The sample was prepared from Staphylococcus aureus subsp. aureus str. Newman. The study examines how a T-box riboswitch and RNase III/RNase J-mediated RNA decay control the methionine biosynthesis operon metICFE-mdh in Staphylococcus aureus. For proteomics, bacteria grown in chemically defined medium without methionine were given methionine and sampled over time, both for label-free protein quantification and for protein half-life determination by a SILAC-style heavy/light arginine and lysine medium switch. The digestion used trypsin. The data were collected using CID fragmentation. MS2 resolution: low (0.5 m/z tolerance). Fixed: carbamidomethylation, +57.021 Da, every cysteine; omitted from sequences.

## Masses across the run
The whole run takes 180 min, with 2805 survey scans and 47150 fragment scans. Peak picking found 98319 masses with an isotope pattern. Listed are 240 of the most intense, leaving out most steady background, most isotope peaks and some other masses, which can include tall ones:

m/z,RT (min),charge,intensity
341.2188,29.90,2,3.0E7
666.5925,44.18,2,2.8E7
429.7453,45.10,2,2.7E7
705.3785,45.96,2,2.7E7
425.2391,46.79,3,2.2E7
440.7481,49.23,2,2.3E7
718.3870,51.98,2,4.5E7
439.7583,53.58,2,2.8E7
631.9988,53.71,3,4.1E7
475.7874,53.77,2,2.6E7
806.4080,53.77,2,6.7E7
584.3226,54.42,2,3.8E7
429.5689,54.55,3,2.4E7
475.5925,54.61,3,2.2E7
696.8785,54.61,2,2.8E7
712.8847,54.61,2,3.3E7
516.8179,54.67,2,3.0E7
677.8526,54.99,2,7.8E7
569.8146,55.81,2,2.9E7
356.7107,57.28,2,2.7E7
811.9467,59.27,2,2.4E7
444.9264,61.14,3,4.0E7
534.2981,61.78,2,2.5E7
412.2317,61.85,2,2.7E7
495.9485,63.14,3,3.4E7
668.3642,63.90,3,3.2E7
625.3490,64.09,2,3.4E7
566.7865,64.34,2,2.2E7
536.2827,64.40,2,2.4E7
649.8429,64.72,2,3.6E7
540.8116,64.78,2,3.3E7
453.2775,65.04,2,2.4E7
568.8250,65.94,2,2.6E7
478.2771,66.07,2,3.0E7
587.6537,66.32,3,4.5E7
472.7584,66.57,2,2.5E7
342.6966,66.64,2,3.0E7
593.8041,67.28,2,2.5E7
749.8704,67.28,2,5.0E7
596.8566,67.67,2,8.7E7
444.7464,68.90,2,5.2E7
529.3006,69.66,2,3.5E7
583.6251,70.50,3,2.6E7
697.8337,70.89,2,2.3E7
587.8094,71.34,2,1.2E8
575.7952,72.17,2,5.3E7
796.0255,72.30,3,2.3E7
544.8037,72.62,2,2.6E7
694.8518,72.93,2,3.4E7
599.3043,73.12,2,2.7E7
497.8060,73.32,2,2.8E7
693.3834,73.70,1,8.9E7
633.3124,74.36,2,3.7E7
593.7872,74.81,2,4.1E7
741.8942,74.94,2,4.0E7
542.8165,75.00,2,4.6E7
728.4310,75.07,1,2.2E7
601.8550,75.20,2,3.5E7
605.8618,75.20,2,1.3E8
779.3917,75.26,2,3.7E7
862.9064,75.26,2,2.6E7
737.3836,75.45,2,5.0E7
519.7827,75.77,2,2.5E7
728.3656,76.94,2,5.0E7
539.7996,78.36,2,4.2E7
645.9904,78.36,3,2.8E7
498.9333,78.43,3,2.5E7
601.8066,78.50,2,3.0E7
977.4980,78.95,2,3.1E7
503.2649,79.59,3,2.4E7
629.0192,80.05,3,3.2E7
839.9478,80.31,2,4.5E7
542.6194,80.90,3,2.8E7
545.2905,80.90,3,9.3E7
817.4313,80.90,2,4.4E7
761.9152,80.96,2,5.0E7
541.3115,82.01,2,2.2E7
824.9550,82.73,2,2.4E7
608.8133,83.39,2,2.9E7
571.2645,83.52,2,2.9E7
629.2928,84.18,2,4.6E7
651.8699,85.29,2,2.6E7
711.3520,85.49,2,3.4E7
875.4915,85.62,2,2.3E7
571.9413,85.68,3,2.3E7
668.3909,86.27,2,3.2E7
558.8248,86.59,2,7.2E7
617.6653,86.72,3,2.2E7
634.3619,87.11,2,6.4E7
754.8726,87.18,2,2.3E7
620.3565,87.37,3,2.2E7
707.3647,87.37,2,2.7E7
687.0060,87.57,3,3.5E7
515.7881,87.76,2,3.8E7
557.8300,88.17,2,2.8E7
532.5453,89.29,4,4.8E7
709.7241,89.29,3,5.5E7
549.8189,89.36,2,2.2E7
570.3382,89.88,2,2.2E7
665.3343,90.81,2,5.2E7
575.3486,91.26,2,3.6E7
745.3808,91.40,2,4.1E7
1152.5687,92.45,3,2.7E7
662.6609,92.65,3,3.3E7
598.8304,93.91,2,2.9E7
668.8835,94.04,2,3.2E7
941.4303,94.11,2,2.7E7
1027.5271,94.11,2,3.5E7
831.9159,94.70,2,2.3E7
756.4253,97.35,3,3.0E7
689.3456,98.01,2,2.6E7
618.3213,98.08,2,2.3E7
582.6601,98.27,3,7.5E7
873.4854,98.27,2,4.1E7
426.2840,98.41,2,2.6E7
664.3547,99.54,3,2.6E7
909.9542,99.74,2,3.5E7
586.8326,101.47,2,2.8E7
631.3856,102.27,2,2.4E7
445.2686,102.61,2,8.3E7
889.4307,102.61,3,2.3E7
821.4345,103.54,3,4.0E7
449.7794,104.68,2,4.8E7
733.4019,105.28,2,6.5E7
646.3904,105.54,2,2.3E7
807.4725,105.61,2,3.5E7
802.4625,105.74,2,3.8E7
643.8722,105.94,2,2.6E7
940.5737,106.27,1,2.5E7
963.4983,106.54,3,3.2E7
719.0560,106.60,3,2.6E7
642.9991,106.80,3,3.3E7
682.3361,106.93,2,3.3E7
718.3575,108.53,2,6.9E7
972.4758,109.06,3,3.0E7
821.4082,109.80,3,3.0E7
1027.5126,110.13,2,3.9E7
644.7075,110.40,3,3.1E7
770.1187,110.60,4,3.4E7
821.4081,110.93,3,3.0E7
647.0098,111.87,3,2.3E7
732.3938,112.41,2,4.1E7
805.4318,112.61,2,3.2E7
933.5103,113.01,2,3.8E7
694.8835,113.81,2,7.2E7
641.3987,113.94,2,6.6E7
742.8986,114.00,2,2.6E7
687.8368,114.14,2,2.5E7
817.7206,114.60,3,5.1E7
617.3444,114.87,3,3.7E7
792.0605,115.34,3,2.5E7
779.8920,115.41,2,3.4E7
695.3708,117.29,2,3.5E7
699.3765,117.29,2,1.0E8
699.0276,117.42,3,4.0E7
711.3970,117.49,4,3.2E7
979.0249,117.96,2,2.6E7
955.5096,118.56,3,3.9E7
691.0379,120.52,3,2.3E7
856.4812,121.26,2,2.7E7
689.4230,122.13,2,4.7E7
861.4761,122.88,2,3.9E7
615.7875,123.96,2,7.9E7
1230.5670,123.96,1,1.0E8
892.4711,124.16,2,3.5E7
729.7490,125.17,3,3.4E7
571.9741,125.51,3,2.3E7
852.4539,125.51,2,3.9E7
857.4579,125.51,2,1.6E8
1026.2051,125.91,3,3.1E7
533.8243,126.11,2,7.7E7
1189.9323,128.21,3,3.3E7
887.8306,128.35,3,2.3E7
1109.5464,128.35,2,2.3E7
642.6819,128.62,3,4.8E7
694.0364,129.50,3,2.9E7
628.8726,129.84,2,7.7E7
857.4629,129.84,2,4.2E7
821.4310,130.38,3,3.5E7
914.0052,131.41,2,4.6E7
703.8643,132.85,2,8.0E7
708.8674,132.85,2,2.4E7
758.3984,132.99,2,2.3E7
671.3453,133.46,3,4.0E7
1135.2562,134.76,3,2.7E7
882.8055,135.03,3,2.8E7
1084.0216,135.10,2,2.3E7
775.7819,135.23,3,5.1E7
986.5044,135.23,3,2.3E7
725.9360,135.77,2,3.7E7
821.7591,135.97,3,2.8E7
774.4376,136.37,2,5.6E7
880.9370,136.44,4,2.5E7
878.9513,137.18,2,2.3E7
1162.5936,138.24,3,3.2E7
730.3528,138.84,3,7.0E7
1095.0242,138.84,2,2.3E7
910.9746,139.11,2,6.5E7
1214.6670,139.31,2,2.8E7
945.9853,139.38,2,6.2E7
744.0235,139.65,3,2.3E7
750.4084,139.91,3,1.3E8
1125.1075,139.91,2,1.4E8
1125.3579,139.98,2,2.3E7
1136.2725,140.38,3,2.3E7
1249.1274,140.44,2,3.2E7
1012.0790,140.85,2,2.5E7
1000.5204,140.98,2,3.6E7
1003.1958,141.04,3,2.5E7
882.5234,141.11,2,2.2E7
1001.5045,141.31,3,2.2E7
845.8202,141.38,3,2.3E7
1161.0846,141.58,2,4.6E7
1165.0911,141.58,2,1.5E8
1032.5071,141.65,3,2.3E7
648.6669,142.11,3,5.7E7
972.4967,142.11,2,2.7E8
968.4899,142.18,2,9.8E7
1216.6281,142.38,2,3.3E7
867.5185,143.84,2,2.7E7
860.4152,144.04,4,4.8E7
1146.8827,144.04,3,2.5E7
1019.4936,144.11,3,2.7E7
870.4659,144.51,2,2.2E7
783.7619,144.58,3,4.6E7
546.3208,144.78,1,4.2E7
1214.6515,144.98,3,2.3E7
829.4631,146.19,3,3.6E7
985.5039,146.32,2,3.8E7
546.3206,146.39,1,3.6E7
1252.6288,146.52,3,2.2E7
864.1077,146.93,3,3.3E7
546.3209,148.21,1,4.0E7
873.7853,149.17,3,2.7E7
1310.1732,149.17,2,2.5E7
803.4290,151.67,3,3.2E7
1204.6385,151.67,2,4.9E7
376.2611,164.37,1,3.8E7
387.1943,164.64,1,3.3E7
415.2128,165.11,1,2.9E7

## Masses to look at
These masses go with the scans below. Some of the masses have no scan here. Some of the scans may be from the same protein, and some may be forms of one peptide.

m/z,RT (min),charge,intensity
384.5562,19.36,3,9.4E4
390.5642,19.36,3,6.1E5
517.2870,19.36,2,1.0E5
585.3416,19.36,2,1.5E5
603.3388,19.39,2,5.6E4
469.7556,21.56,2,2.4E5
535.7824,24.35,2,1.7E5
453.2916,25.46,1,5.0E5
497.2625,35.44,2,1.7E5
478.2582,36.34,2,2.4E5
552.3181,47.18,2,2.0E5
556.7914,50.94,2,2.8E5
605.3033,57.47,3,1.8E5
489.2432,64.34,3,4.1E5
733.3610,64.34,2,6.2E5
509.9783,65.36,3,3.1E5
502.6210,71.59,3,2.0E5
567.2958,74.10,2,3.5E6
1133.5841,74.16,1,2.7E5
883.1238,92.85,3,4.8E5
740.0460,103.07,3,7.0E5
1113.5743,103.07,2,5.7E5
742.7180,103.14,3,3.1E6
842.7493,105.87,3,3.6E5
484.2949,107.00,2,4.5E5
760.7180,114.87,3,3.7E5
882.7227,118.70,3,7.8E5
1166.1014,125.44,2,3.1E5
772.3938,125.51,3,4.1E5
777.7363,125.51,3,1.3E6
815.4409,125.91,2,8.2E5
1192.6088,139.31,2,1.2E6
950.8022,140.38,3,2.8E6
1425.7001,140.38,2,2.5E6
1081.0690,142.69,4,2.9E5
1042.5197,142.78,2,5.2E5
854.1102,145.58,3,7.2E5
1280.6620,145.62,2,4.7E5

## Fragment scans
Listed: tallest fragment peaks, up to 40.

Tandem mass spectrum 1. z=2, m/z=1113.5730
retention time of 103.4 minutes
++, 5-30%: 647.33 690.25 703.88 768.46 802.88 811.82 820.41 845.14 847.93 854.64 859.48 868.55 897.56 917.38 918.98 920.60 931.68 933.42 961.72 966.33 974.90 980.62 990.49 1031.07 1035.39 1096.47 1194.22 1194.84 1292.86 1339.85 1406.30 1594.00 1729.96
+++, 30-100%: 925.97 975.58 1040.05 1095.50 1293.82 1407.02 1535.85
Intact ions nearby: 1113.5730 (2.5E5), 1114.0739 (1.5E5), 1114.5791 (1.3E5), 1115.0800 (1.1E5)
Rank 1: VGPQDK[Label:13C(6)15N(2)]PLHDVVIESIDVEE (confidence 0.99)
What each peak is: {"b19 2+": 1040.05, "b17 2+": 925.97, "b18 2+": 975.58, "b12": 1293.82, "b13": 1407.02, "b14": 1535.85, "b10": 1095.50, "b11": 1194.84, "b16 2+": 868.55, "b9": 980.62, "y14": 1594.00, "y8": 933.42, "b14 2+": 768.46, "b10 iso1": 1096.47, "y15": 1729.96, "y7": 820.41}

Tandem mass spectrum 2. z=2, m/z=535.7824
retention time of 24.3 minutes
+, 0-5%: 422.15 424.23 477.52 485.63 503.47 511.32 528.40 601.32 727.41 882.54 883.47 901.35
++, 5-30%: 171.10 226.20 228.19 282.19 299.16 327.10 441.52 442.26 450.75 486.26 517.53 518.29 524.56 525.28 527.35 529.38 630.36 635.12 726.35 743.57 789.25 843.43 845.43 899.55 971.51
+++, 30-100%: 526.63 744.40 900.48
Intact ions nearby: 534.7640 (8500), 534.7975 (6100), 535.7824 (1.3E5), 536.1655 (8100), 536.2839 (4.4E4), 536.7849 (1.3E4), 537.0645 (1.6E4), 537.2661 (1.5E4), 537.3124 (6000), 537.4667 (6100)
Rank 1: VAGVNTSTDAK[Label:13C(6)15N(2)] (confidence 0.99)
What each peak is: {"y9": 900.48, "y7": 744.40, "p-H2O 2+": 526.63, "a4": 299.16, "y6": 630.36, "y10 2+": 486.26, "b4": 327.10, "b9": 845.43, "y10": 971.51, "b3": 228.19, "y4": 442.26, "b2": 171.10, "y8": 843.43, "y5": 529.38, "y2": 226.20, "y9 2+": 450.75, "y7-H2O": 726.35, "b6-NH3": 525.28, "y9-NH3": 883.47, "a7": 601.32, "y5-H2O": 511.32, "y9-H2O": 882.54, "y9 iso1": 901.35}

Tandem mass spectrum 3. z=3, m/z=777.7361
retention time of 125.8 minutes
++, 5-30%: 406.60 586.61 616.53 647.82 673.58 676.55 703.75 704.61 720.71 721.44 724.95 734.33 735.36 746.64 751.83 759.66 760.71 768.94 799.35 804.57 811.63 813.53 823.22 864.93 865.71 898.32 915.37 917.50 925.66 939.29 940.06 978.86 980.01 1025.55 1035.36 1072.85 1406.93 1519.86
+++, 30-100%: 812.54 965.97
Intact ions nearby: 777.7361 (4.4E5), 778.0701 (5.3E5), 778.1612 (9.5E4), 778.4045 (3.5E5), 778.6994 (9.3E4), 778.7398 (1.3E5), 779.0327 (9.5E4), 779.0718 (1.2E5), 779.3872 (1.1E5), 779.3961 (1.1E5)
Rank 1: MMINIMK[Label:13C(6)15N(2)]PEYFIPVQGEFK[Label:13C(6)15N(2)] (confidence 0.90)
What each peak is: {"y7": 812.54, "y17 2+": 1035.36, "b12 2+": 760.71, "y16 2+": 978.86, "y7 iso1": 813.53, "y14 2+": 864.93, "b6": 734.33, "b12-H2O 2+ or b12-NH3 2+": 751.83, "y9": 1072.85, "b12": 1519.86, "y13 2+": 799.35, "y5": 616.53, "y8": 925.66, "b11": 1406.93, "b11 2+": 703.75}

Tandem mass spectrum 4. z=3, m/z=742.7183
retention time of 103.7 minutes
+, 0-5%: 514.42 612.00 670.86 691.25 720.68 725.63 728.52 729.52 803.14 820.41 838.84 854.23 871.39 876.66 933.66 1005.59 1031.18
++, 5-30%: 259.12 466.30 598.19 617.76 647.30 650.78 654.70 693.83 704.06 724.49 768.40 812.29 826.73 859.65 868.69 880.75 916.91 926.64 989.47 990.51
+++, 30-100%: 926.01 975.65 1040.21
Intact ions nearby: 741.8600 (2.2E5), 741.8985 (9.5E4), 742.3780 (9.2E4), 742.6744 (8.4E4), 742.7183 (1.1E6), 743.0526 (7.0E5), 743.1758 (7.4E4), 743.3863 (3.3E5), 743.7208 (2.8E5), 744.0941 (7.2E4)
The same neutral mass as scan 1, in a different charge state and at about the same time. Recurring here: that scan's b14 2+, b16 2+, b17 2+, b18 2+, b19 2+ and y7.
Rank 1: VGPQDK[Label:13C(6)15N(2)]PLHDVVIESIDVEE (confidence 0.90)
What each peak is: {"b18 2+": 975.65, "b17 2+": 926.01, "b19 2+": 1040.21, "b17 3+": 617.76, "b16-H2O 2+": 859.65, "b19 3+": 693.83, "b16 2+": 868.69, "b13 2+": 704.06, "b18 3+": 650.78, "b14 2+": 768.40, "b12 2+": 647.30, "y2-H2O": 259.12, "b19-H2O 2+": 1031.18, "y6": 691.25, "y7": 820.41}

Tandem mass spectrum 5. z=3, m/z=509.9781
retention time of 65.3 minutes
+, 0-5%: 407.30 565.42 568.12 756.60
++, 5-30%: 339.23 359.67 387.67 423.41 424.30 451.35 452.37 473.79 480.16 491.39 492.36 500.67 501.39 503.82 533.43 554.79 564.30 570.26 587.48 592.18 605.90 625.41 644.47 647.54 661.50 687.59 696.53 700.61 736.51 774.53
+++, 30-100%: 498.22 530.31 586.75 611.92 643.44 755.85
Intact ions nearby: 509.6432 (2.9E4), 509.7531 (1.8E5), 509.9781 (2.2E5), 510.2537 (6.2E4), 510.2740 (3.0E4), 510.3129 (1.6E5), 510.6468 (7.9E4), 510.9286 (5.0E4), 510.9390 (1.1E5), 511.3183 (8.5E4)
Rank 1: QNLIITAIQQNK[Label:13C(6)15N(2)]K[Label:13C(6)15N(2)] (confidence 0.99)
What each peak is: {"y9 2+": 530.31, "y10 2+": 586.75, "b9 2+": 498.22, "y11 2+": 643.44, "y8 2+": 473.79, "b7-H2O": 736.51, "b5-H2O": 564.30, "y5": 661.50, "b3-NH3": 339.23, "b12 2+": 687.59, "b4-H2O": 451.35, "y6 2+": 387.67, "y4": 533.43, "y6": 774.53, "y12 2+": 700.61}

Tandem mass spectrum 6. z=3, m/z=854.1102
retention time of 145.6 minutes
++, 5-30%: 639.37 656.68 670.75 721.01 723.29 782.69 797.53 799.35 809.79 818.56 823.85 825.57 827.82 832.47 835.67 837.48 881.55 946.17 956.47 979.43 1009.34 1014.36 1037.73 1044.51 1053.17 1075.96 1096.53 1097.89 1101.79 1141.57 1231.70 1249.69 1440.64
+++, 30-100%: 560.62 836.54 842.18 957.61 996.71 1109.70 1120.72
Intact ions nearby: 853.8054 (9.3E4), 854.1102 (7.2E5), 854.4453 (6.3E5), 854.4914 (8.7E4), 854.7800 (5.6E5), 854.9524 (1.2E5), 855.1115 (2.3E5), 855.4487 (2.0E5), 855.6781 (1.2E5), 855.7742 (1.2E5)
Rank 1: IEIQNALVDLMAEYPFQEISTK[Label:13C(6)15N(2)] (confidence 0.90)
What each peak is: {"y8": 957.61, "y9": 1120.72, "b10 or b19 2+": 1109.70, "b15-H2O 2+": 842.18, "b9": 996.71, "y10-H2O": 1231.70, "b7 or y13 2+": 782.69, "b8": 881.55, "b13": 1440.64, "b13 2+": 721.01, "b18 2+": 1053.17, "y10": 1249.69, "b12 2+": 656.68}

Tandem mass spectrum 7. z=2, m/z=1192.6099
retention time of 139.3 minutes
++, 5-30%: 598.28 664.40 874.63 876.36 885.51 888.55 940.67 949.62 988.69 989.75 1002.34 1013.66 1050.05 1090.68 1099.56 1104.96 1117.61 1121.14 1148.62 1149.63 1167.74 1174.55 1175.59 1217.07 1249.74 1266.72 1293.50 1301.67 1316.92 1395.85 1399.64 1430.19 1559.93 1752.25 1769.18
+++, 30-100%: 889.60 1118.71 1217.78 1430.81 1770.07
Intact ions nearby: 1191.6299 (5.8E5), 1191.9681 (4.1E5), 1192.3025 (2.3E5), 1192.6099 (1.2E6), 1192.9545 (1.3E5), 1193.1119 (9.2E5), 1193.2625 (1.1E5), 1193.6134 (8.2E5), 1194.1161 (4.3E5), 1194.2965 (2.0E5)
Rank 1: SVNADQPLENVVEDTYQTIIK[Label:13C(6)15N(2)] (confidence 0.99)
What each peak is: {"y15": 1770.07, "y9": 1118.71, "y12": 1430.81, "y10": 1217.78, "y13": 1559.93, "y8": 989.75, "y7": 874.63, "b11": 1167.74, "y19-H2O 2+": 1090.68, "y11": 1316.92, "y19 2+": 1099.56, "y15 2+": 885.51, "y16 2+": 949.62, "y16-H2O 2+": 940.67, "b13": 1395.85, "b6-NH3": 598.28, "b12": 1266.72, "b12-NH3": 1249.74}

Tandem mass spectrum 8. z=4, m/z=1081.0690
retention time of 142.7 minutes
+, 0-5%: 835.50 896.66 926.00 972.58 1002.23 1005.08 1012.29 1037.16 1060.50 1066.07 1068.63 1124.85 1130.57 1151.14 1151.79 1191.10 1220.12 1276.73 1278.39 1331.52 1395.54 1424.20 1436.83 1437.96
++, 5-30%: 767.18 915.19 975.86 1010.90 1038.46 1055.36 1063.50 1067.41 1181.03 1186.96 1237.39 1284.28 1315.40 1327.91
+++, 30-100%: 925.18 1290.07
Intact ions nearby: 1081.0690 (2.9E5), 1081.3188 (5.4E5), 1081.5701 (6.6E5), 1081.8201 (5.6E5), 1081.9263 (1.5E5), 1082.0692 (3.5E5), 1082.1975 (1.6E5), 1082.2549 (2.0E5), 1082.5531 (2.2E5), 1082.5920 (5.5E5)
Rank 1: DLLIPITEVDNYPK[Label:13C(6)15N(2)]NEVIIIATGMQGEPVEALSQMAQHK[Label:13C(6)15N(2)] (confidence 0.90)
What each peak is: {"y35 3+": 1290.07, "y17 2+": 925.18, "y18 2+": 975.86, "y19 2+": 1010.90, "b22 2+": 1237.39, "b21 2+": 1186.96, "b20 2+": 1151.14}

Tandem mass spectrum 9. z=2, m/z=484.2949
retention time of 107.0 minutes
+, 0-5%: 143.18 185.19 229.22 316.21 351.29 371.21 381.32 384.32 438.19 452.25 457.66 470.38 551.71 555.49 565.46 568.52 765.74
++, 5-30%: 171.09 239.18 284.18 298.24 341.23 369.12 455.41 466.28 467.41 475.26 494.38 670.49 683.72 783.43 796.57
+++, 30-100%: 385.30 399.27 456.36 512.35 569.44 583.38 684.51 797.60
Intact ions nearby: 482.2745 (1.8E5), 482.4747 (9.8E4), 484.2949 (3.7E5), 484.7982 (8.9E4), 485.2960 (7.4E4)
Rank 1: GLLDIASIR[Label:13C(6)15N(4)] (confidence 0.99)
What each peak is: {"y4": 456.36, "y6": 684.51, "b4": 399.27, "b5": 512.35, "y7": 797.60, "y3": 385.30, "b6": 583.38, "y5": 569.44, "p-H2O 2+": 475.26, "b3": 284.18, "b2": 171.09, "b7": 670.49, "y2": 298.24, "b5-H2O": 494.38, "b8": 783.43, "a2": 143.18, "a6": 555.49, "b6-H2O": 565.46, "y1": 185.19, "b4-H2O": 381.32}

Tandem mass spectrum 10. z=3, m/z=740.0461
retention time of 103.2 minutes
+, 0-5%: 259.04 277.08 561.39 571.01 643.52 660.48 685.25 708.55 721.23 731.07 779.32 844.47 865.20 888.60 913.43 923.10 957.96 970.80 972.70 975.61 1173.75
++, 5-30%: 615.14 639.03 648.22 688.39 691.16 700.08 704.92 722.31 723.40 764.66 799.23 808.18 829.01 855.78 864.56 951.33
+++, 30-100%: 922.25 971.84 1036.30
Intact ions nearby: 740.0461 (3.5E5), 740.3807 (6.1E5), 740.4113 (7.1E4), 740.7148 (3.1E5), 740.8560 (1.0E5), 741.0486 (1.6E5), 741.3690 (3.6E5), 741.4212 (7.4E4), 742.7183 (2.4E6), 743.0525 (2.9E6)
Compared with scan 1, this peptide measures about 8.01 Da lighter. Moved by the same mass, divided by the ion's charge: that scan's b14 2+ to 764.66, b16 2+ to 864.56, b17 2+ to 922.25, b18 2+ to 971.84, b19 2+ to 1036.30.
Rank 1: VGPQDKPLHDVVIESIDVEE (confidence 0.99)
What each peak is: {"b18 2+": 971.84, "b17 2+": 922.25, "b19 2+": 1036.30, "b16-H2O 2+ or b16-NH3 2+": 855.78, "y6 or b19 3+": 691.16, "b17 3+": 615.14, "b14 2+": 764.66, "b13 2+": 700.08, "b18 3+": 648.22, "b7": 722.31, "b16 2+": 864.56, "b15 2+": 808.18, "y2-H2O": 259.04, "y2": 277.08, "b12 2+": 643.52}

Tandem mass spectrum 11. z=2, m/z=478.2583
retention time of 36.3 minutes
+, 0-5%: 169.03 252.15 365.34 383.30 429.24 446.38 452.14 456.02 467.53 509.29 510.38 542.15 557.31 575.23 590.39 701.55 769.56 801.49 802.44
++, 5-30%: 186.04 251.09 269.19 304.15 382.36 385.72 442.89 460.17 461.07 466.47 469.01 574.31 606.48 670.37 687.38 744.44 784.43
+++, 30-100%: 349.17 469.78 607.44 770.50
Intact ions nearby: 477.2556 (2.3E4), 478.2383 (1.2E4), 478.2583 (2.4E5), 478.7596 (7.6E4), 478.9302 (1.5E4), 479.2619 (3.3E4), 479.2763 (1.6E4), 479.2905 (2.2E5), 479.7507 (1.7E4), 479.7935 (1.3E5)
Rank 1: ANYPQLNK[Label:13C(6)15N(2)] (confidence 0.99)
What each peak is: {"y5": 607.44, "y6": 770.50, "b3": 349.17, "p-H2O 2+": 469.01, "b2": 186.04, "y6 2+": 385.72, "y5 2+": 304.15, "b6": 687.38, "b6-NH3": 670.37, "y7 2+": 442.89, "b5": 574.31, "y3": 382.36, "y2": 269.19, "b7-NH3": 784.43, "y4": 510.38, "b7": 801.49, "b2-NH3": 169.03, "y5-NH3": 590.39, "y3-NH3": 365.34, "b5-NH3": 557.31, "b5 iso1": 575.23, "b7 iso1": 802.44, "b4": 446.38, "b4-NH3": 429.24}

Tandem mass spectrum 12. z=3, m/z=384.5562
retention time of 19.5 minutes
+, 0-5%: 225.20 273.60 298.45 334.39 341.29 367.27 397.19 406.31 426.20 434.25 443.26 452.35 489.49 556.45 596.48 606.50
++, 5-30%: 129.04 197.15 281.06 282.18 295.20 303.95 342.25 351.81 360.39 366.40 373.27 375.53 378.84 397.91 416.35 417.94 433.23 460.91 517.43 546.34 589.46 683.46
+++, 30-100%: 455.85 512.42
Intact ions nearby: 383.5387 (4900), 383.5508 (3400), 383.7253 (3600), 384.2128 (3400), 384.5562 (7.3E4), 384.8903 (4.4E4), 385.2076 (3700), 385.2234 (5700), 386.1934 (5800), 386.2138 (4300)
Rank 1: KIVQHLEER (confidence 0.99)
What each peak is: {"y8 2+": 512.42, "y7 2+": 455.85, "p-H2O 3+": 378.84, "y3": 433.23, "y4": 546.34, "b5 2+ or y2": 303.95, "y5 2+ or y8 3+": 342.25, "y5": 683.46, "b6 2+": 360.39, "b5": 606.50, "y6 2+": 406.31, "b8 2+": 489.49, "b2-NH3": 225.20, "y4 2+": 273.60, "y3 iso1": 434.25, "b3": 341.29}

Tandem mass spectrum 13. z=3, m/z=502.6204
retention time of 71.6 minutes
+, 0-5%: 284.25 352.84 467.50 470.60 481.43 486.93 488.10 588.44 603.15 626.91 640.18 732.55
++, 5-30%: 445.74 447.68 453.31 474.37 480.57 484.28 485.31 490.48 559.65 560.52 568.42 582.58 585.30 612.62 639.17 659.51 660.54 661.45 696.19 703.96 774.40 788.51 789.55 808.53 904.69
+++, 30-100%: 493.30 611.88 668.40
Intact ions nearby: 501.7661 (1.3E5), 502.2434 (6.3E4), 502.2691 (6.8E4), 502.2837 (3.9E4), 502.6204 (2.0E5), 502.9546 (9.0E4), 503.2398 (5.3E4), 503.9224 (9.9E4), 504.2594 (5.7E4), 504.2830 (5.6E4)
Rank 1: VAISQLPTHGFAVR[Label:13C(6)15N(4)] (confidence 0.99)
What each peak is: {"y12 2+": 668.40, "y11 2+ or b12 2+": 611.88, "y4-H2O": 484.28, "y12 3+": 445.74, "y13 2+": 703.96, "y8 2+": 447.68, "y4-H2O iso1": 485.31, "y6": 696.19, "b13 2+": 661.45, "y10 2+": 568.42, "b9 2+": 474.37}

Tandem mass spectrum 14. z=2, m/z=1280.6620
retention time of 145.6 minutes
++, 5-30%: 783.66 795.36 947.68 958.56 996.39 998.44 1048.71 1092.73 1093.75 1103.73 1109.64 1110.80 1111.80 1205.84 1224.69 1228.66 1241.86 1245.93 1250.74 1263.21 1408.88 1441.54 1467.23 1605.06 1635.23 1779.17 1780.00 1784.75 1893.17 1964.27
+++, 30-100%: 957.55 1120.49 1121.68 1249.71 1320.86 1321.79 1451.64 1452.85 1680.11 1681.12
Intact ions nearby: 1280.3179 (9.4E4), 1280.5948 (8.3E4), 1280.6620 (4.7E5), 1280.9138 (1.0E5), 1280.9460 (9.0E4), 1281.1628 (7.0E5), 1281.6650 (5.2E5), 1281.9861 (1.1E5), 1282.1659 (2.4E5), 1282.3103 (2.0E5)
The same neutral mass as scan 6, at another charge and at about the same time. The peaks in common include scan 6's b9, y8, y9 and y10.
Rank 1: IEIQNALVDLMAEYPFQEISTK[Label:13C(6)15N(2)] (confidence 0.90)
What each peak is: {"y9": 1120.49, "y12": 1451.64, "y11": 1320.86, "y9 iso1": 1121.68, "y11 iso1": 1321.79, "y10": 1249.71, "y8": 957.55, "y14": 1680.11, "y8 iso1": 958.56, "b10-NH3": 1092.73, "b9": 996.39, "b10": 1109.64, "y10 iso1": 1250.74, "b10 iso1": 1110.80, "b10-NH3 iso1": 1093.75}

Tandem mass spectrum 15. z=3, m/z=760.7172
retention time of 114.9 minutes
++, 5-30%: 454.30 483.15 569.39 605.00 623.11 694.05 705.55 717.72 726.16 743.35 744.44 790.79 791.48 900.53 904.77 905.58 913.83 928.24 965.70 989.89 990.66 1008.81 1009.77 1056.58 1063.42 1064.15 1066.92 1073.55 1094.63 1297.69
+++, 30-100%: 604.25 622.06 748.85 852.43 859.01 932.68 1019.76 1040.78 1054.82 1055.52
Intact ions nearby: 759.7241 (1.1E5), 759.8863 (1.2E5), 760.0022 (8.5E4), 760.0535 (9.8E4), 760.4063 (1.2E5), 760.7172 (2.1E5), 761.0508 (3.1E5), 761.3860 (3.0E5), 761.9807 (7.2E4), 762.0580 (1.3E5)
Rank 1: EATDFK[Label:13C(6)15N(2)]EEDIELFK[Label:13C(6)15N(2)]DIADK[Label:13C(6)15N(2)] (confidence 0.99)
What each peak is: {"y15 3+": 622.06, "y15 2+": 932.68, "y10 2+": 604.25, "y14 2+": 859.01, "b18-H2O 2+": 1054.82, "y7": 852.43, "y17 2+": 1040.78, "y6": 705.55, "b15 2+": 913.83, "b18 2+": 1063.42, "y4": 454.30, "y16 2+": 989.89, "y5": 569.39, "y8": 965.70, "b9": 1073.55, "y13 2+": 790.79, "y9": 1094.63}

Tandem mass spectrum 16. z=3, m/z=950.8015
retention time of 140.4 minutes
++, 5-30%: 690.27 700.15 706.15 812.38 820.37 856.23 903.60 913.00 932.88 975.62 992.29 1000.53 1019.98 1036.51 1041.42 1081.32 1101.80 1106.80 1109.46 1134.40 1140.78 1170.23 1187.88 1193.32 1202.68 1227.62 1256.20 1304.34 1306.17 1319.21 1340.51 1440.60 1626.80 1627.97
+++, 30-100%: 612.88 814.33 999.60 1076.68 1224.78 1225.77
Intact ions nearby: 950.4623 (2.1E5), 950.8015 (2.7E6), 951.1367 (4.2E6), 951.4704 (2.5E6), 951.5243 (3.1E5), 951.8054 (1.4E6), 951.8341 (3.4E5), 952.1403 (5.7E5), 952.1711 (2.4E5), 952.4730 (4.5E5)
Rank 1: EVPQNMLSQLADGGWPQPIVDAYGEK[Label:13C(6)15N(2)] (confidence 0.90)
What each peak is: {"y11": 1224.78, "y9": 999.60, "y11 2+": 612.88, "y11 iso1": 1225.77, "y20 2+": 1076.68, "b15 2+": 814.33, "y16 2+": 856.23, "b14": 1440.60, "b10": 1140.78, "b20 2+": 1081.32, "b15": 1626.80, "y6": 690.27, "b7": 812.38, "y12 2+": 706.15, "y15 2+": 820.37, "y17-H2O 2+": 903.60, "y19 2+": 1019.98, "y9 iso1": 1000.53}

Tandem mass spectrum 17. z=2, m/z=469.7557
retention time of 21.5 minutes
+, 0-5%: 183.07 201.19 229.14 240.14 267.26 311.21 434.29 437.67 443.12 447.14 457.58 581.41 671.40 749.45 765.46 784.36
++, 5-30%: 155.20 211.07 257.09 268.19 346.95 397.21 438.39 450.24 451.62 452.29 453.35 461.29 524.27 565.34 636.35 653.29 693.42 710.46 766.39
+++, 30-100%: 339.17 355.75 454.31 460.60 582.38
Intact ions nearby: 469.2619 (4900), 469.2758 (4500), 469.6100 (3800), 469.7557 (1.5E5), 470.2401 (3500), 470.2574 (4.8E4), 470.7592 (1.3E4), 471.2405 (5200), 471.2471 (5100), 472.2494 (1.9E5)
Rank 1: EVQQGEIK[Label:13C(6)15N(2)] (confidence 0.99)
What each peak is: {"p-H2O 2+": 460.60, "y4": 454.31, "b3-H2O": 339.17, "y5": 582.38, "y6 2+": 355.75, "b6-H2O": 653.29, "b7-H2O": 766.39, "y6": 710.46, "y2": 268.19, "y6-H2O 2+": 346.95, "b5-H2O": 524.27, "y1": 155.20, "y3": 397.21, "b2-H2O": 211.07, "y5-NH3": 565.34, "y6-NH3": 693.42, "b7": 784.36, "b2": 229.14, "a2": 201.19, "b6": 671.40}

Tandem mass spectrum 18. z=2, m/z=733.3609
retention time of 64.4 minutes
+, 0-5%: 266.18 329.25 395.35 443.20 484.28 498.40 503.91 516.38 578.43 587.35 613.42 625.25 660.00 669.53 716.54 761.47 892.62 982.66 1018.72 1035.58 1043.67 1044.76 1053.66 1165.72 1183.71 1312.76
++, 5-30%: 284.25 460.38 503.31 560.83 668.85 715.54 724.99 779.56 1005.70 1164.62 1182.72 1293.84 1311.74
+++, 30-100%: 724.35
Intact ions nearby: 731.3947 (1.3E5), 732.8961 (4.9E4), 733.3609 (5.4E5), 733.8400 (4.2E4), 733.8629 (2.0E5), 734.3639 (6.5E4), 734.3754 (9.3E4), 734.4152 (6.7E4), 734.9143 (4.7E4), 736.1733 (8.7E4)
Rank 1: ESEDLLR[Label:13C(6)15N(4)]EAEEK[Label:13C(6)15N(2)] (confidence 0.99)
What each peak is: {"p-H2O 2+": 724.35, "b10": 1182.72, "b10-H2O": 1164.62, "y8 2+": 503.31, "b11": 1311.74, "y11 2+": 668.85, "b11-H2O": 1293.84, "y8": 1005.70, "y2": 284.25, "y6": 779.56, "y7": 892.62, "b10 iso1": 1183.71, "b8": 982.66, "b9": 1053.66, "b6-H2O": 669.53, "y5": 613.42, "b9-H2O": 1035.58, "y4": 484.28, "b4-H2O": 443.20, "b11 iso1": 1312.76, "y11-H2O 2+": 660.00, "b3-NH3": 329.25, "y3-H2O": 395.35, "y6-H2O": 761.47}

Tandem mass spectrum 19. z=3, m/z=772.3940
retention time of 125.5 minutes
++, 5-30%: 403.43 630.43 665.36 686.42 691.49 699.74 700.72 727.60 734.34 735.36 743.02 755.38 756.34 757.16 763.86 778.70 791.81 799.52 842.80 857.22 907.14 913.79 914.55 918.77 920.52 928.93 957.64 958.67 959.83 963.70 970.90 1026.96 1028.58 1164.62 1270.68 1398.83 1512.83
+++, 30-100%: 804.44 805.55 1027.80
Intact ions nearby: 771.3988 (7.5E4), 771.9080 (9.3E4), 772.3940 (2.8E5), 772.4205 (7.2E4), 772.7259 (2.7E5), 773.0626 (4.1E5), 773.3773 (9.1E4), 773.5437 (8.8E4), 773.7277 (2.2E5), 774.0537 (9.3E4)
Relative to scan 3, this peptide measures about 16.03 Da lighter. Recurring here: scan 3's b6. Moved by the same mass, divided by the ion's charge: that scan's y13 2+ to 791.81, y14 2+ to 857.22, y16 2+ to 970.90, y17 2+ to 1026.96.
Rank 1: MMINIMKPEYFIPVQGEFK (confidence 0.99)
What each peak is: {"y7": 804.44, "y7 iso1": 805.55, "y14 2+": 857.22, "y16 2+": 970.90, "y15 2+": 913.79, "y17 2+": 1026.96, "b6": 734.34, "y13 2+": 791.81, "y12 2+": 727.60, "b15 2+": 918.77, "b11 2+": 699.74, "b11": 1398.83}

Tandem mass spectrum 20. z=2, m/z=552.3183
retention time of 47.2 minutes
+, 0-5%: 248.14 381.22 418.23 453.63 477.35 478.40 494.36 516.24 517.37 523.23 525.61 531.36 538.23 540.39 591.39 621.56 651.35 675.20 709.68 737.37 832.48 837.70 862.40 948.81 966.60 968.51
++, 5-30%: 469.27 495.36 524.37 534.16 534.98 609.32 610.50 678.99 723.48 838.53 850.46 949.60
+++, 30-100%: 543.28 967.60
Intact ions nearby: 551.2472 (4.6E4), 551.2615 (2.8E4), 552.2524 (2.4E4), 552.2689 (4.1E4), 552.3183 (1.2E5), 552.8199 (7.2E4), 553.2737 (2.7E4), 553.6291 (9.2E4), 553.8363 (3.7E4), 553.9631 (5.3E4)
Rank 1: K[Label:13C(6)15N(2)]EDIDQLVK[Label:13C(6)15N(2)] (confidence 0.99)
What each peak is: {"p-H2O 2+": 543.28, "y8": 967.60, "y7": 838.53, "b8": 949.60, "y4": 495.36, "b5": 609.32, "y6": 723.48, "b7": 850.46, "b3": 381.22, "y4-NH3": 478.40, "b2-H2O": 248.14, "b6": 737.37, "b5-H2O": 591.39, "y8 iso1": 968.51, "b7-H2O": 832.48, "b4": 494.36}

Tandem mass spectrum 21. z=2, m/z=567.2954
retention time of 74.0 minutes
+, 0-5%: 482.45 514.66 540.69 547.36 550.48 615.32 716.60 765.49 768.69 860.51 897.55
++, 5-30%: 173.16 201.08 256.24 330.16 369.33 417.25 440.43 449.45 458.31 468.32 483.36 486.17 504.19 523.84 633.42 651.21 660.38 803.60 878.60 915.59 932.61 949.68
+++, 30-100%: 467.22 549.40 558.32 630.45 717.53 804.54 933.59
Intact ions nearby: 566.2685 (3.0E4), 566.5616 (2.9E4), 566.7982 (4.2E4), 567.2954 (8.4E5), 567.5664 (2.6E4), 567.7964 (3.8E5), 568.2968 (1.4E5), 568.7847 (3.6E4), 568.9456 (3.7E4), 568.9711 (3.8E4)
Rank 1: SLESSFNIAR[Label:13C(6)15N(4)] (confidence 0.99)
What each peak is: {"y8": 933.59, "y7": 804.54, "p-H2O 2+": 558.32, "y5": 630.45, "y8 2+": 467.22, "y6": 717.53, "y4": 483.36, "b2": 201.08, "y2": 256.24, "a2": 173.16, "b3": 330.16, "b8": 878.60, "y8-H2O 2+": 458.31, "b5-H2O": 486.17, "y3": 369.33, "b5": 504.19, "y8-H2O": 915.59, "b4": 417.25, "b9-NH3": 932.61, "b6": 651.21, "b6-H2O": 633.42, "b9": 949.68, "y9 2+": 523.84, "b7": 765.49, "b8-H2O": 860.51}

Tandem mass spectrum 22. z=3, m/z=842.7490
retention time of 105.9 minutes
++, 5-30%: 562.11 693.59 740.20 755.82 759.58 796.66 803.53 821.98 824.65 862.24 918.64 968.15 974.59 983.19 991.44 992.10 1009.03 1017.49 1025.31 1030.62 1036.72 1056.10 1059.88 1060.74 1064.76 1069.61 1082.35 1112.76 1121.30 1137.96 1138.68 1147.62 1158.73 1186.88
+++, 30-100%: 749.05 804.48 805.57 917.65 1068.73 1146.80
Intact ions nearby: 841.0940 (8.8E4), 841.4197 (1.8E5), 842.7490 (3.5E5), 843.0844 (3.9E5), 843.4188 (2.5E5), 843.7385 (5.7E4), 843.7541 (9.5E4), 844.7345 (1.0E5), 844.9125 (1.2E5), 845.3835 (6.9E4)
Rank 1: SFGVSNFNHSQYQLLNQYIMK[Label:13C(6)15N(2)] (confidence 0.99)
What each peak is: {"y17 2+": 1068.73, "y19 2+": 1146.80, "b14 2+": 805.57, "y6": 804.48, "y7": 917.65, "b13 2+": 749.05, "b18 2+": 1064.76, "y8": 1030.62, "y16 2+": 1025.31, "b19 2+": 1121.30, "b20 2+": 1186.88, "y7 iso1": 918.64, "y15 2+": 968.15, "b17 2+": 983.19, "b15 2+": 862.24, "y9": 1158.73}

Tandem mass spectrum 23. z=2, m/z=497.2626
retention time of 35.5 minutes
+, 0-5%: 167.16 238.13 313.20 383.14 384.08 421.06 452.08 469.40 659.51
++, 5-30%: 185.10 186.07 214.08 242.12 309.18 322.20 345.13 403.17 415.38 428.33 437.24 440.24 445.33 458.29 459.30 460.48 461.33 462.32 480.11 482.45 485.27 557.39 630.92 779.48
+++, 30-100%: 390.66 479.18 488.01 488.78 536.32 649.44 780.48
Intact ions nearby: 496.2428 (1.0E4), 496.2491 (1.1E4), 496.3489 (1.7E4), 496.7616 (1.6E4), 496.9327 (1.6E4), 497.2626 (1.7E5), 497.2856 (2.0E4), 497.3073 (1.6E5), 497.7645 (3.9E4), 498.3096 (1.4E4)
Rank 1: NVMLVDHR[Label:13C(6)15N(4)] (confidence 0.99)
What each peak is: {"y6": 780.48, "p-H2O 2+": 488.01, "y5": 649.44, "y6 2+": 390.66, "y4": 536.32, "y2": 322.20, "a2": 186.07, "b3": 345.13, "y3": 437.24, "b4": 458.29, "b2": 214.08, "y1": 185.10, "b4-H2O or y7 2+": 440.24, "b5": 557.39, "b4 iso1": 459.30, "y1-H2O": 167.16}

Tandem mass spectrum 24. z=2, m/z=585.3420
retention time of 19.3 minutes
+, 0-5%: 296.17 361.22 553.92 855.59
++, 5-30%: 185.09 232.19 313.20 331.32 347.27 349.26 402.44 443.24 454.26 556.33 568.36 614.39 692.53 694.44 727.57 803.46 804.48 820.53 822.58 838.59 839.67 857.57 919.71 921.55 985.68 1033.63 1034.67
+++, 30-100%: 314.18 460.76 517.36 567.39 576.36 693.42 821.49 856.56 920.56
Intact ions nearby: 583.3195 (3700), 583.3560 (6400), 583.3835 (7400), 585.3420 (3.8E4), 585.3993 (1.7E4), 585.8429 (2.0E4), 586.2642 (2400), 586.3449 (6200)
Rank 1: K[Label:13C(6)15N(2)]IVQHLEER[Label:13C(6)15N(4)] (confidence 0.99)
What each peak is: {"y7": 920.56, "p-H2O 2+": 576.36, "y5": 693.42, "y8 2+": 517.36, "y6": 821.49, "b7": 856.56, "y7 2+": 460.76, "y2": 314.18, "y4": 556.33, "y3": 443.24, "y8": 1033.63, "y7 iso1": 921.55, "b8": 985.68, "y5 iso1": 694.44, "y6-H2O 2+": 402.44, "y6-NH3": 804.48, "b6": 727.57, "b7 iso1": 857.57, "b3-H2O": 331.32, "b5": 614.39, "y6-H2O": 803.46, "y6 iso1": 822.58, "y1": 185.09, "y5 2+": 347.27, "b3": 349.26, "y8 iso1": 1034.67, "b2-H2O": 232.19, "b7-H2O": 838.59, "y2-H2O": 296.17}

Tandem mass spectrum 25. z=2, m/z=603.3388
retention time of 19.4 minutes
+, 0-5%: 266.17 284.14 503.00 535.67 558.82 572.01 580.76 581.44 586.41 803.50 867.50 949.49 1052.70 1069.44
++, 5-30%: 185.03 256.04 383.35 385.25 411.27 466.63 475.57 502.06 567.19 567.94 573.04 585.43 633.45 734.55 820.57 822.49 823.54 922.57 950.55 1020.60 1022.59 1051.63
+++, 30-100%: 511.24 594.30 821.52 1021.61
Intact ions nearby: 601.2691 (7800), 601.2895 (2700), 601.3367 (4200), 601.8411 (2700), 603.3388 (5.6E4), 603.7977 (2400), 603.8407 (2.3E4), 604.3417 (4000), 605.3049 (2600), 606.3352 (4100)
Rank 1: ALAESTNK[Label:13C(6)15N(2)]VEK[Label:13C(6)15N(2)] (confidence 0.99)
What each peak is: {"y9 2+": 511.24, "y7": 821.52, "y9": 1021.61, "p-H2O 2+": 594.30, "b10": 1051.63, "y10 2+": 567.94, "y8": 950.55, "b9": 922.57, "y6": 734.55, "y8 2+": 475.57, "y7 2+": 411.27, "y9 iso1": 1022.59, "y5": 633.45, "y3": 383.35, "b4": 385.25, "y7 iso1": 822.49, "b8": 823.54, "y2-H2O": 266.17, "y2": 284.14, "b10 iso1": 1052.70, "y7-H2O": 803.50}

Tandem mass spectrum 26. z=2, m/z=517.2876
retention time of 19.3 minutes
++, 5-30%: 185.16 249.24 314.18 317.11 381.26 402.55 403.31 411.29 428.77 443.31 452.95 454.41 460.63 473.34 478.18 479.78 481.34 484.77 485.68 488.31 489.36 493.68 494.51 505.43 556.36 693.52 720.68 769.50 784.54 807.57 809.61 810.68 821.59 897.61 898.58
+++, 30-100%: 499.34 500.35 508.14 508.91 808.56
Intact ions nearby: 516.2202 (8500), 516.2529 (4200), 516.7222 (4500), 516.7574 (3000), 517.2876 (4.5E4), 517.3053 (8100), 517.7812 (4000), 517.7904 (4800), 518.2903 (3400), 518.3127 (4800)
Compared with scan 24, this peptide measures about 136.11 Da lighter. Shared peaks include scan 24's y2, y3, y4, y5 and y6. Shifted by that mass: that scan's b7 to 720.68 (b6 here).
Rank 1: IVQHLEER[Label:13C(6)15N(4)] (confidence 0.99)
What each peak is: {"p-H2O 2+": 508.14, "y6-H2O 2+": 402.55, "y6": 821.59, "y5": 693.52, "y2": 314.18, "y6 2+": 411.29, "y3": 443.31, "b6": 720.68, "y4": 556.36}

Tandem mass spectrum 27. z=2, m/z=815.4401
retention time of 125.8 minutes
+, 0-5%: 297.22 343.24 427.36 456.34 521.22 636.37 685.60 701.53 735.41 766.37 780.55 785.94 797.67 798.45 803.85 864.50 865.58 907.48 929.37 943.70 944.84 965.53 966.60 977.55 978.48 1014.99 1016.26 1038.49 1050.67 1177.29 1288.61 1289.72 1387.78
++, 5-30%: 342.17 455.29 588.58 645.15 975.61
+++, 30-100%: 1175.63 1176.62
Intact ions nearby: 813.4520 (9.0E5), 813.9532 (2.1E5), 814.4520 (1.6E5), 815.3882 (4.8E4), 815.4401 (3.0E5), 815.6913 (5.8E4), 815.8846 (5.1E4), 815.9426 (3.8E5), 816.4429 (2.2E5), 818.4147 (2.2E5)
Rank 1: DLLIPITEVDNYPK (confidence 0.99)
What each peak is: {"y10": 1175.63, "y10 iso1": 1176.62, "b3": 342.17, "y10 2+": 588.58, "b4": 455.29, "y11 2+": 645.15, "y8": 965.53, "y7": 864.50, "y5": 636.37, "y11": 1288.61, "b4 iso1": 456.34, "b9-NH3": 977.55, "y12 2+": 701.53, "y6": 735.41, "y7 iso1": 865.58}

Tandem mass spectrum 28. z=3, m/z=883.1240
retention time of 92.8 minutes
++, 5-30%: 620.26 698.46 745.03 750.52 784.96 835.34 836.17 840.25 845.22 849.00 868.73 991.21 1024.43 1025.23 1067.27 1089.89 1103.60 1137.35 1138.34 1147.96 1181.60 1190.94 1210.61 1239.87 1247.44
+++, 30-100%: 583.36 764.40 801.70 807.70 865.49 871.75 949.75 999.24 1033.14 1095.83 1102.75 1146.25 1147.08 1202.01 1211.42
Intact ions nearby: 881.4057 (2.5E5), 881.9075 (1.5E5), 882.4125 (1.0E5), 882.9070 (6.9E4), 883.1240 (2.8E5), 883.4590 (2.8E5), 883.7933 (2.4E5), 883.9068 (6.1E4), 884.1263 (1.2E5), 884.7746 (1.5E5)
Rank 1: NLETGK[Label:13C(6)15N(2)]VDITSQNHGYAIDIDSLK[Label:13C(6)15N(2)] (confidence 0.99)
What each peak is: {"y21 2+": 1146.25, "y22 3+": 807.70, "b19 2+": 1033.14, "b8": 865.49, "y18 2+": 999.24, "y20 2+": 1095.83, "y10": 1102.75, "y17 2+": 949.75, "y5": 583.36, "b23 2+": 1247.44, "y22 2+": 1210.61, "b7": 750.52, "y10 iso1": 1103.60, "y14 2+": 784.96, "y23 3+": 845.22, "y19 2+": 1067.27, "b20 2+": 1089.89, "y15 2+": 835.34, "y11": 1239.87, "b22-H2O 2+": 1181.60, "y6": 698.46, "b22 2+": 1190.94}

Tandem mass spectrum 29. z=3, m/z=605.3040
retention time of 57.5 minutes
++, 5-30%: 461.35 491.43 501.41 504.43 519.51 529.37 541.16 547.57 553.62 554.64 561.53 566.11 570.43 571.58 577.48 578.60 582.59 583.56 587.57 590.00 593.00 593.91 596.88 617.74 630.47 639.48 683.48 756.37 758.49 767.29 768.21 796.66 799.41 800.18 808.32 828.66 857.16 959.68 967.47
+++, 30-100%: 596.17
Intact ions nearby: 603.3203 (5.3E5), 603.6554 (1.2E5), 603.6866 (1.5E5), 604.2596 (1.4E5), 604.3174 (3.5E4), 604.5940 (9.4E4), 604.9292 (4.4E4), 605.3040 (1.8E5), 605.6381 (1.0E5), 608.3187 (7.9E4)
Rank 1: TPSNHVEQYQTFNLK[Label:13C(6)15N(2)] (confidence 0.99)
What each peak is: {"b10 2+": 593.00, "y10 2+": 639.48, "y5": 630.47, "y9 2+": 590.00, "y13 2+": 808.32, "y14 2+": 857.16, "y7 2+": 461.35, "y6": 758.49, "y4": 529.37, "y13-H2O 2+": 799.41}

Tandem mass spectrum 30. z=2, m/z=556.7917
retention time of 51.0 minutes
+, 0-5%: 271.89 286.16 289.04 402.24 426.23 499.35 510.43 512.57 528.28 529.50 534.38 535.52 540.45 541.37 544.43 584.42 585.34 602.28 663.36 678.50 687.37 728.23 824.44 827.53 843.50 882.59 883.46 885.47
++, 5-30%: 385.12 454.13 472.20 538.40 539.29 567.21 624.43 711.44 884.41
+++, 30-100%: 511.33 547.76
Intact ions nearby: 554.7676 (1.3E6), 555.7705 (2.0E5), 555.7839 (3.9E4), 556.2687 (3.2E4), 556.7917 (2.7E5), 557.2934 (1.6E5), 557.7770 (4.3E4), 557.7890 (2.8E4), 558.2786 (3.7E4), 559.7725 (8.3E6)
Rank 1: QCLSLPQTR[Label:13C(6)15N(4)] (confidence 0.99)
What each peak is: {"p-H2O 2+": 547.76, "y4": 511.33, "y6": 711.44, "y5": 624.43, "b3-NH3": 385.12, "b4-NH3": 472.20, "y7": 824.44}

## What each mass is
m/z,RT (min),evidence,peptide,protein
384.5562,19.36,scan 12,KIVQHLEER,SAV0385
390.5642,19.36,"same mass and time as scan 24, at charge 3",K[Label:13C(6)15N(2)]IVQHLEER[Label:13C(6)15N(4)],SAV0385
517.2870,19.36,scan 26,IVQHLEER[Label:13C(6)15N(4)],SAV0385
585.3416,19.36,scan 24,K[Label:13C(6)15N(2)]IVQHLEER[Label:13C(6)15N(4)],SAV0385
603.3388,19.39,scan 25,ALAESTNK[Label:13C(6)15N(2)]VEK[Label:13C(6)15N(2)],a variant or close relative of SAV0385
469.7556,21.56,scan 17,EVQQGEIK[Label:13C(6)15N(2)],SAV0954
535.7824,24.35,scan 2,VAGVNTSTDAK[Label:13C(6)15N(2)],SAV0385
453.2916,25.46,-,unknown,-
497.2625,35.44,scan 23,NVMLVDHR[Label:13C(6)15N(4)],DeoR family regulatory protein (A0A0H3KA23)
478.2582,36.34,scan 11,ANYPQLNK[Label:13C(6)15N(2)],SAV0954
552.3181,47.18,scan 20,K[Label:13C(6)15N(2)]EDIDQLVK[Label:13C(6)15N(2)],carA
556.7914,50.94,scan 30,QCLSLPQTR[Label:13C(6)15N(4)],DeoR family regulatory protein (A0A0H3KA23)
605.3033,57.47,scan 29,TPSNHVEQYQTFNLK[Label:13C(6)15N(2)],ureD
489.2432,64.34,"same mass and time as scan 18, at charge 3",ESEDLLR[Label:13C(6)15N(4)]EAEEK[Label:13C(6)15N(2)],rnj2
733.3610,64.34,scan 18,ESEDLLR[Label:13C(6)15N(4)]EAEEK[Label:13C(6)15N(2)],rnj2
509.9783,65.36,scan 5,QNLIITAIQQNK[Label:13C(6)15N(2)]K[Label:13C(6)15N(2)],DeoR family regulatory protein (A0A0H3KA23)
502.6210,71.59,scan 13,VAISQLPTHGFAVR[Label:13C(6)15N(4)],ureD
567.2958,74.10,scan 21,SLESSFNIAR[Label:13C(6)15N(4)],rnj2
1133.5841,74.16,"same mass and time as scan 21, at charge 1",SLESSFNIAR[Label:13C(6)15N(4)],rnj2
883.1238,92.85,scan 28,NLETGK[Label:13C(6)15N(2)]VDITSQNHGYAIDIDSLK[Label:13C(6)15N(2)],carA
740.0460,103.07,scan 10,VGPQDKPLHDVVIESIDVEE,SAV0954
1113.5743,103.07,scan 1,VGPQDK[Label:13C(6)15N(2)]PLHDVVIESIDVEE,SAV0954
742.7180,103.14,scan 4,VGPQDK[Label:13C(6)15N(2)]PLHDVVIESIDVEE,SAV0954
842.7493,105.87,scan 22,SFGVSNFNHSQYQLLNQYIMK[Label:13C(6)15N(2)],Oxidoreductase (A0A0H3K7H1)
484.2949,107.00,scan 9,GLLDIASIR[Label:13C(6)15N(4)],Uncharacterized protein (A0A0H3K8G8)
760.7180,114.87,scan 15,EATDFK[Label:13C(6)15N(2)]EEDIELFK[Label:13C(6)15N(2)]DIADK[Label:13C(6)15N(2)],SAV0385
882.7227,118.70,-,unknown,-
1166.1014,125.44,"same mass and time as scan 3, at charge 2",MMINIMK[Label:13C(6)15N(2)]PEYFIPVQGEFK[Label:13C(6)15N(2)],rnj2
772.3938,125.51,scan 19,MMINIMKPEYFIPVQGEFK,rnj2
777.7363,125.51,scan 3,MMINIMK[Label:13C(6)15N(2)]PEYFIPVQGEFK[Label:13C(6)15N(2)],rnj2
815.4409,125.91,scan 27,DLLIPITEVDNYPK,rnj2
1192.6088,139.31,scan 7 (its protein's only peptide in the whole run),SVNADQPLENVVEDTYQTIIK[Label:13C(6)15N(2)],tmk (rests on one peptide)
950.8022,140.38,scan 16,EVPQNMLSQLADGGWPQPIVDAYGEK[Label:13C(6)15N(2)],SAV0954
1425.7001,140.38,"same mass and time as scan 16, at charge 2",EVPQNMLSQLADGGWPQPIVDAYGEK[Label:13C(6)15N(2)],SAV0954
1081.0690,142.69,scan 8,DLLIPITEVDNYPK[Label:13C(6)15N(2)]NEVIIIATGMQGEPVEALSQMAQHK[Label:13C(6)15N(2)],rnj2
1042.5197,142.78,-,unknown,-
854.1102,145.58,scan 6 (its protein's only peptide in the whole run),IEIQNALVDLMAEYPFQEISTK[Label:13C(6)15N(2)],Transcriptional regulator TetR family protein (A0A0H3KER2) (rests on one peptide)
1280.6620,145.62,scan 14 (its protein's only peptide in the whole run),IEIQNALVDLMAEYPFQEISTK[Label:13C(6)15N(2)],Transcriptional regulator TetR family protein (A0A0H3KER2) (rests on one peptide)

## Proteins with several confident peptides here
- Scans 1, 4, 10, 11, 16 and 17: 4 peptides of Putative peptidyl-prolyl cis-trans isomerase (SAV0954, Q99VD4). These scans cover residues 2-17, 122-147 and 178-197 of its 197 residues.
- Scans 2, 12, 15, 24, 25 and 26: 5 peptides of Uncharacterized protein SAV0385 (SAV0385, P60854) or of its close relatives.
- Scans 3, 8, 18, 19, 21 and 27: 5 peptides of Ribonuclease J 2 (rnj2, Q99UJ7). These scans cover residues 261-270, 280-318, 378-396 and 498-509 of its 557 residues.
- Scans 5, 23 and 30: 3 peptides of DeoR family regulatory protein (NWMN_2213, A0A0H3KA23). These scans cover residues 7-19, 106-114 and 151-158 of its 230 residues.
- Scans 13 and 29: 2 peptides of Urease accessory protein UreD (ureD, A6QJD4). These scans cover residues 88-102 and 230-243 of its 278 residues.
- Scans 20 and 28: 2 peptides of Carbamoyl phosphate synthase small chain (carA, P63729). These scans cover residues 136-144 and 278-301 of its 366 residues.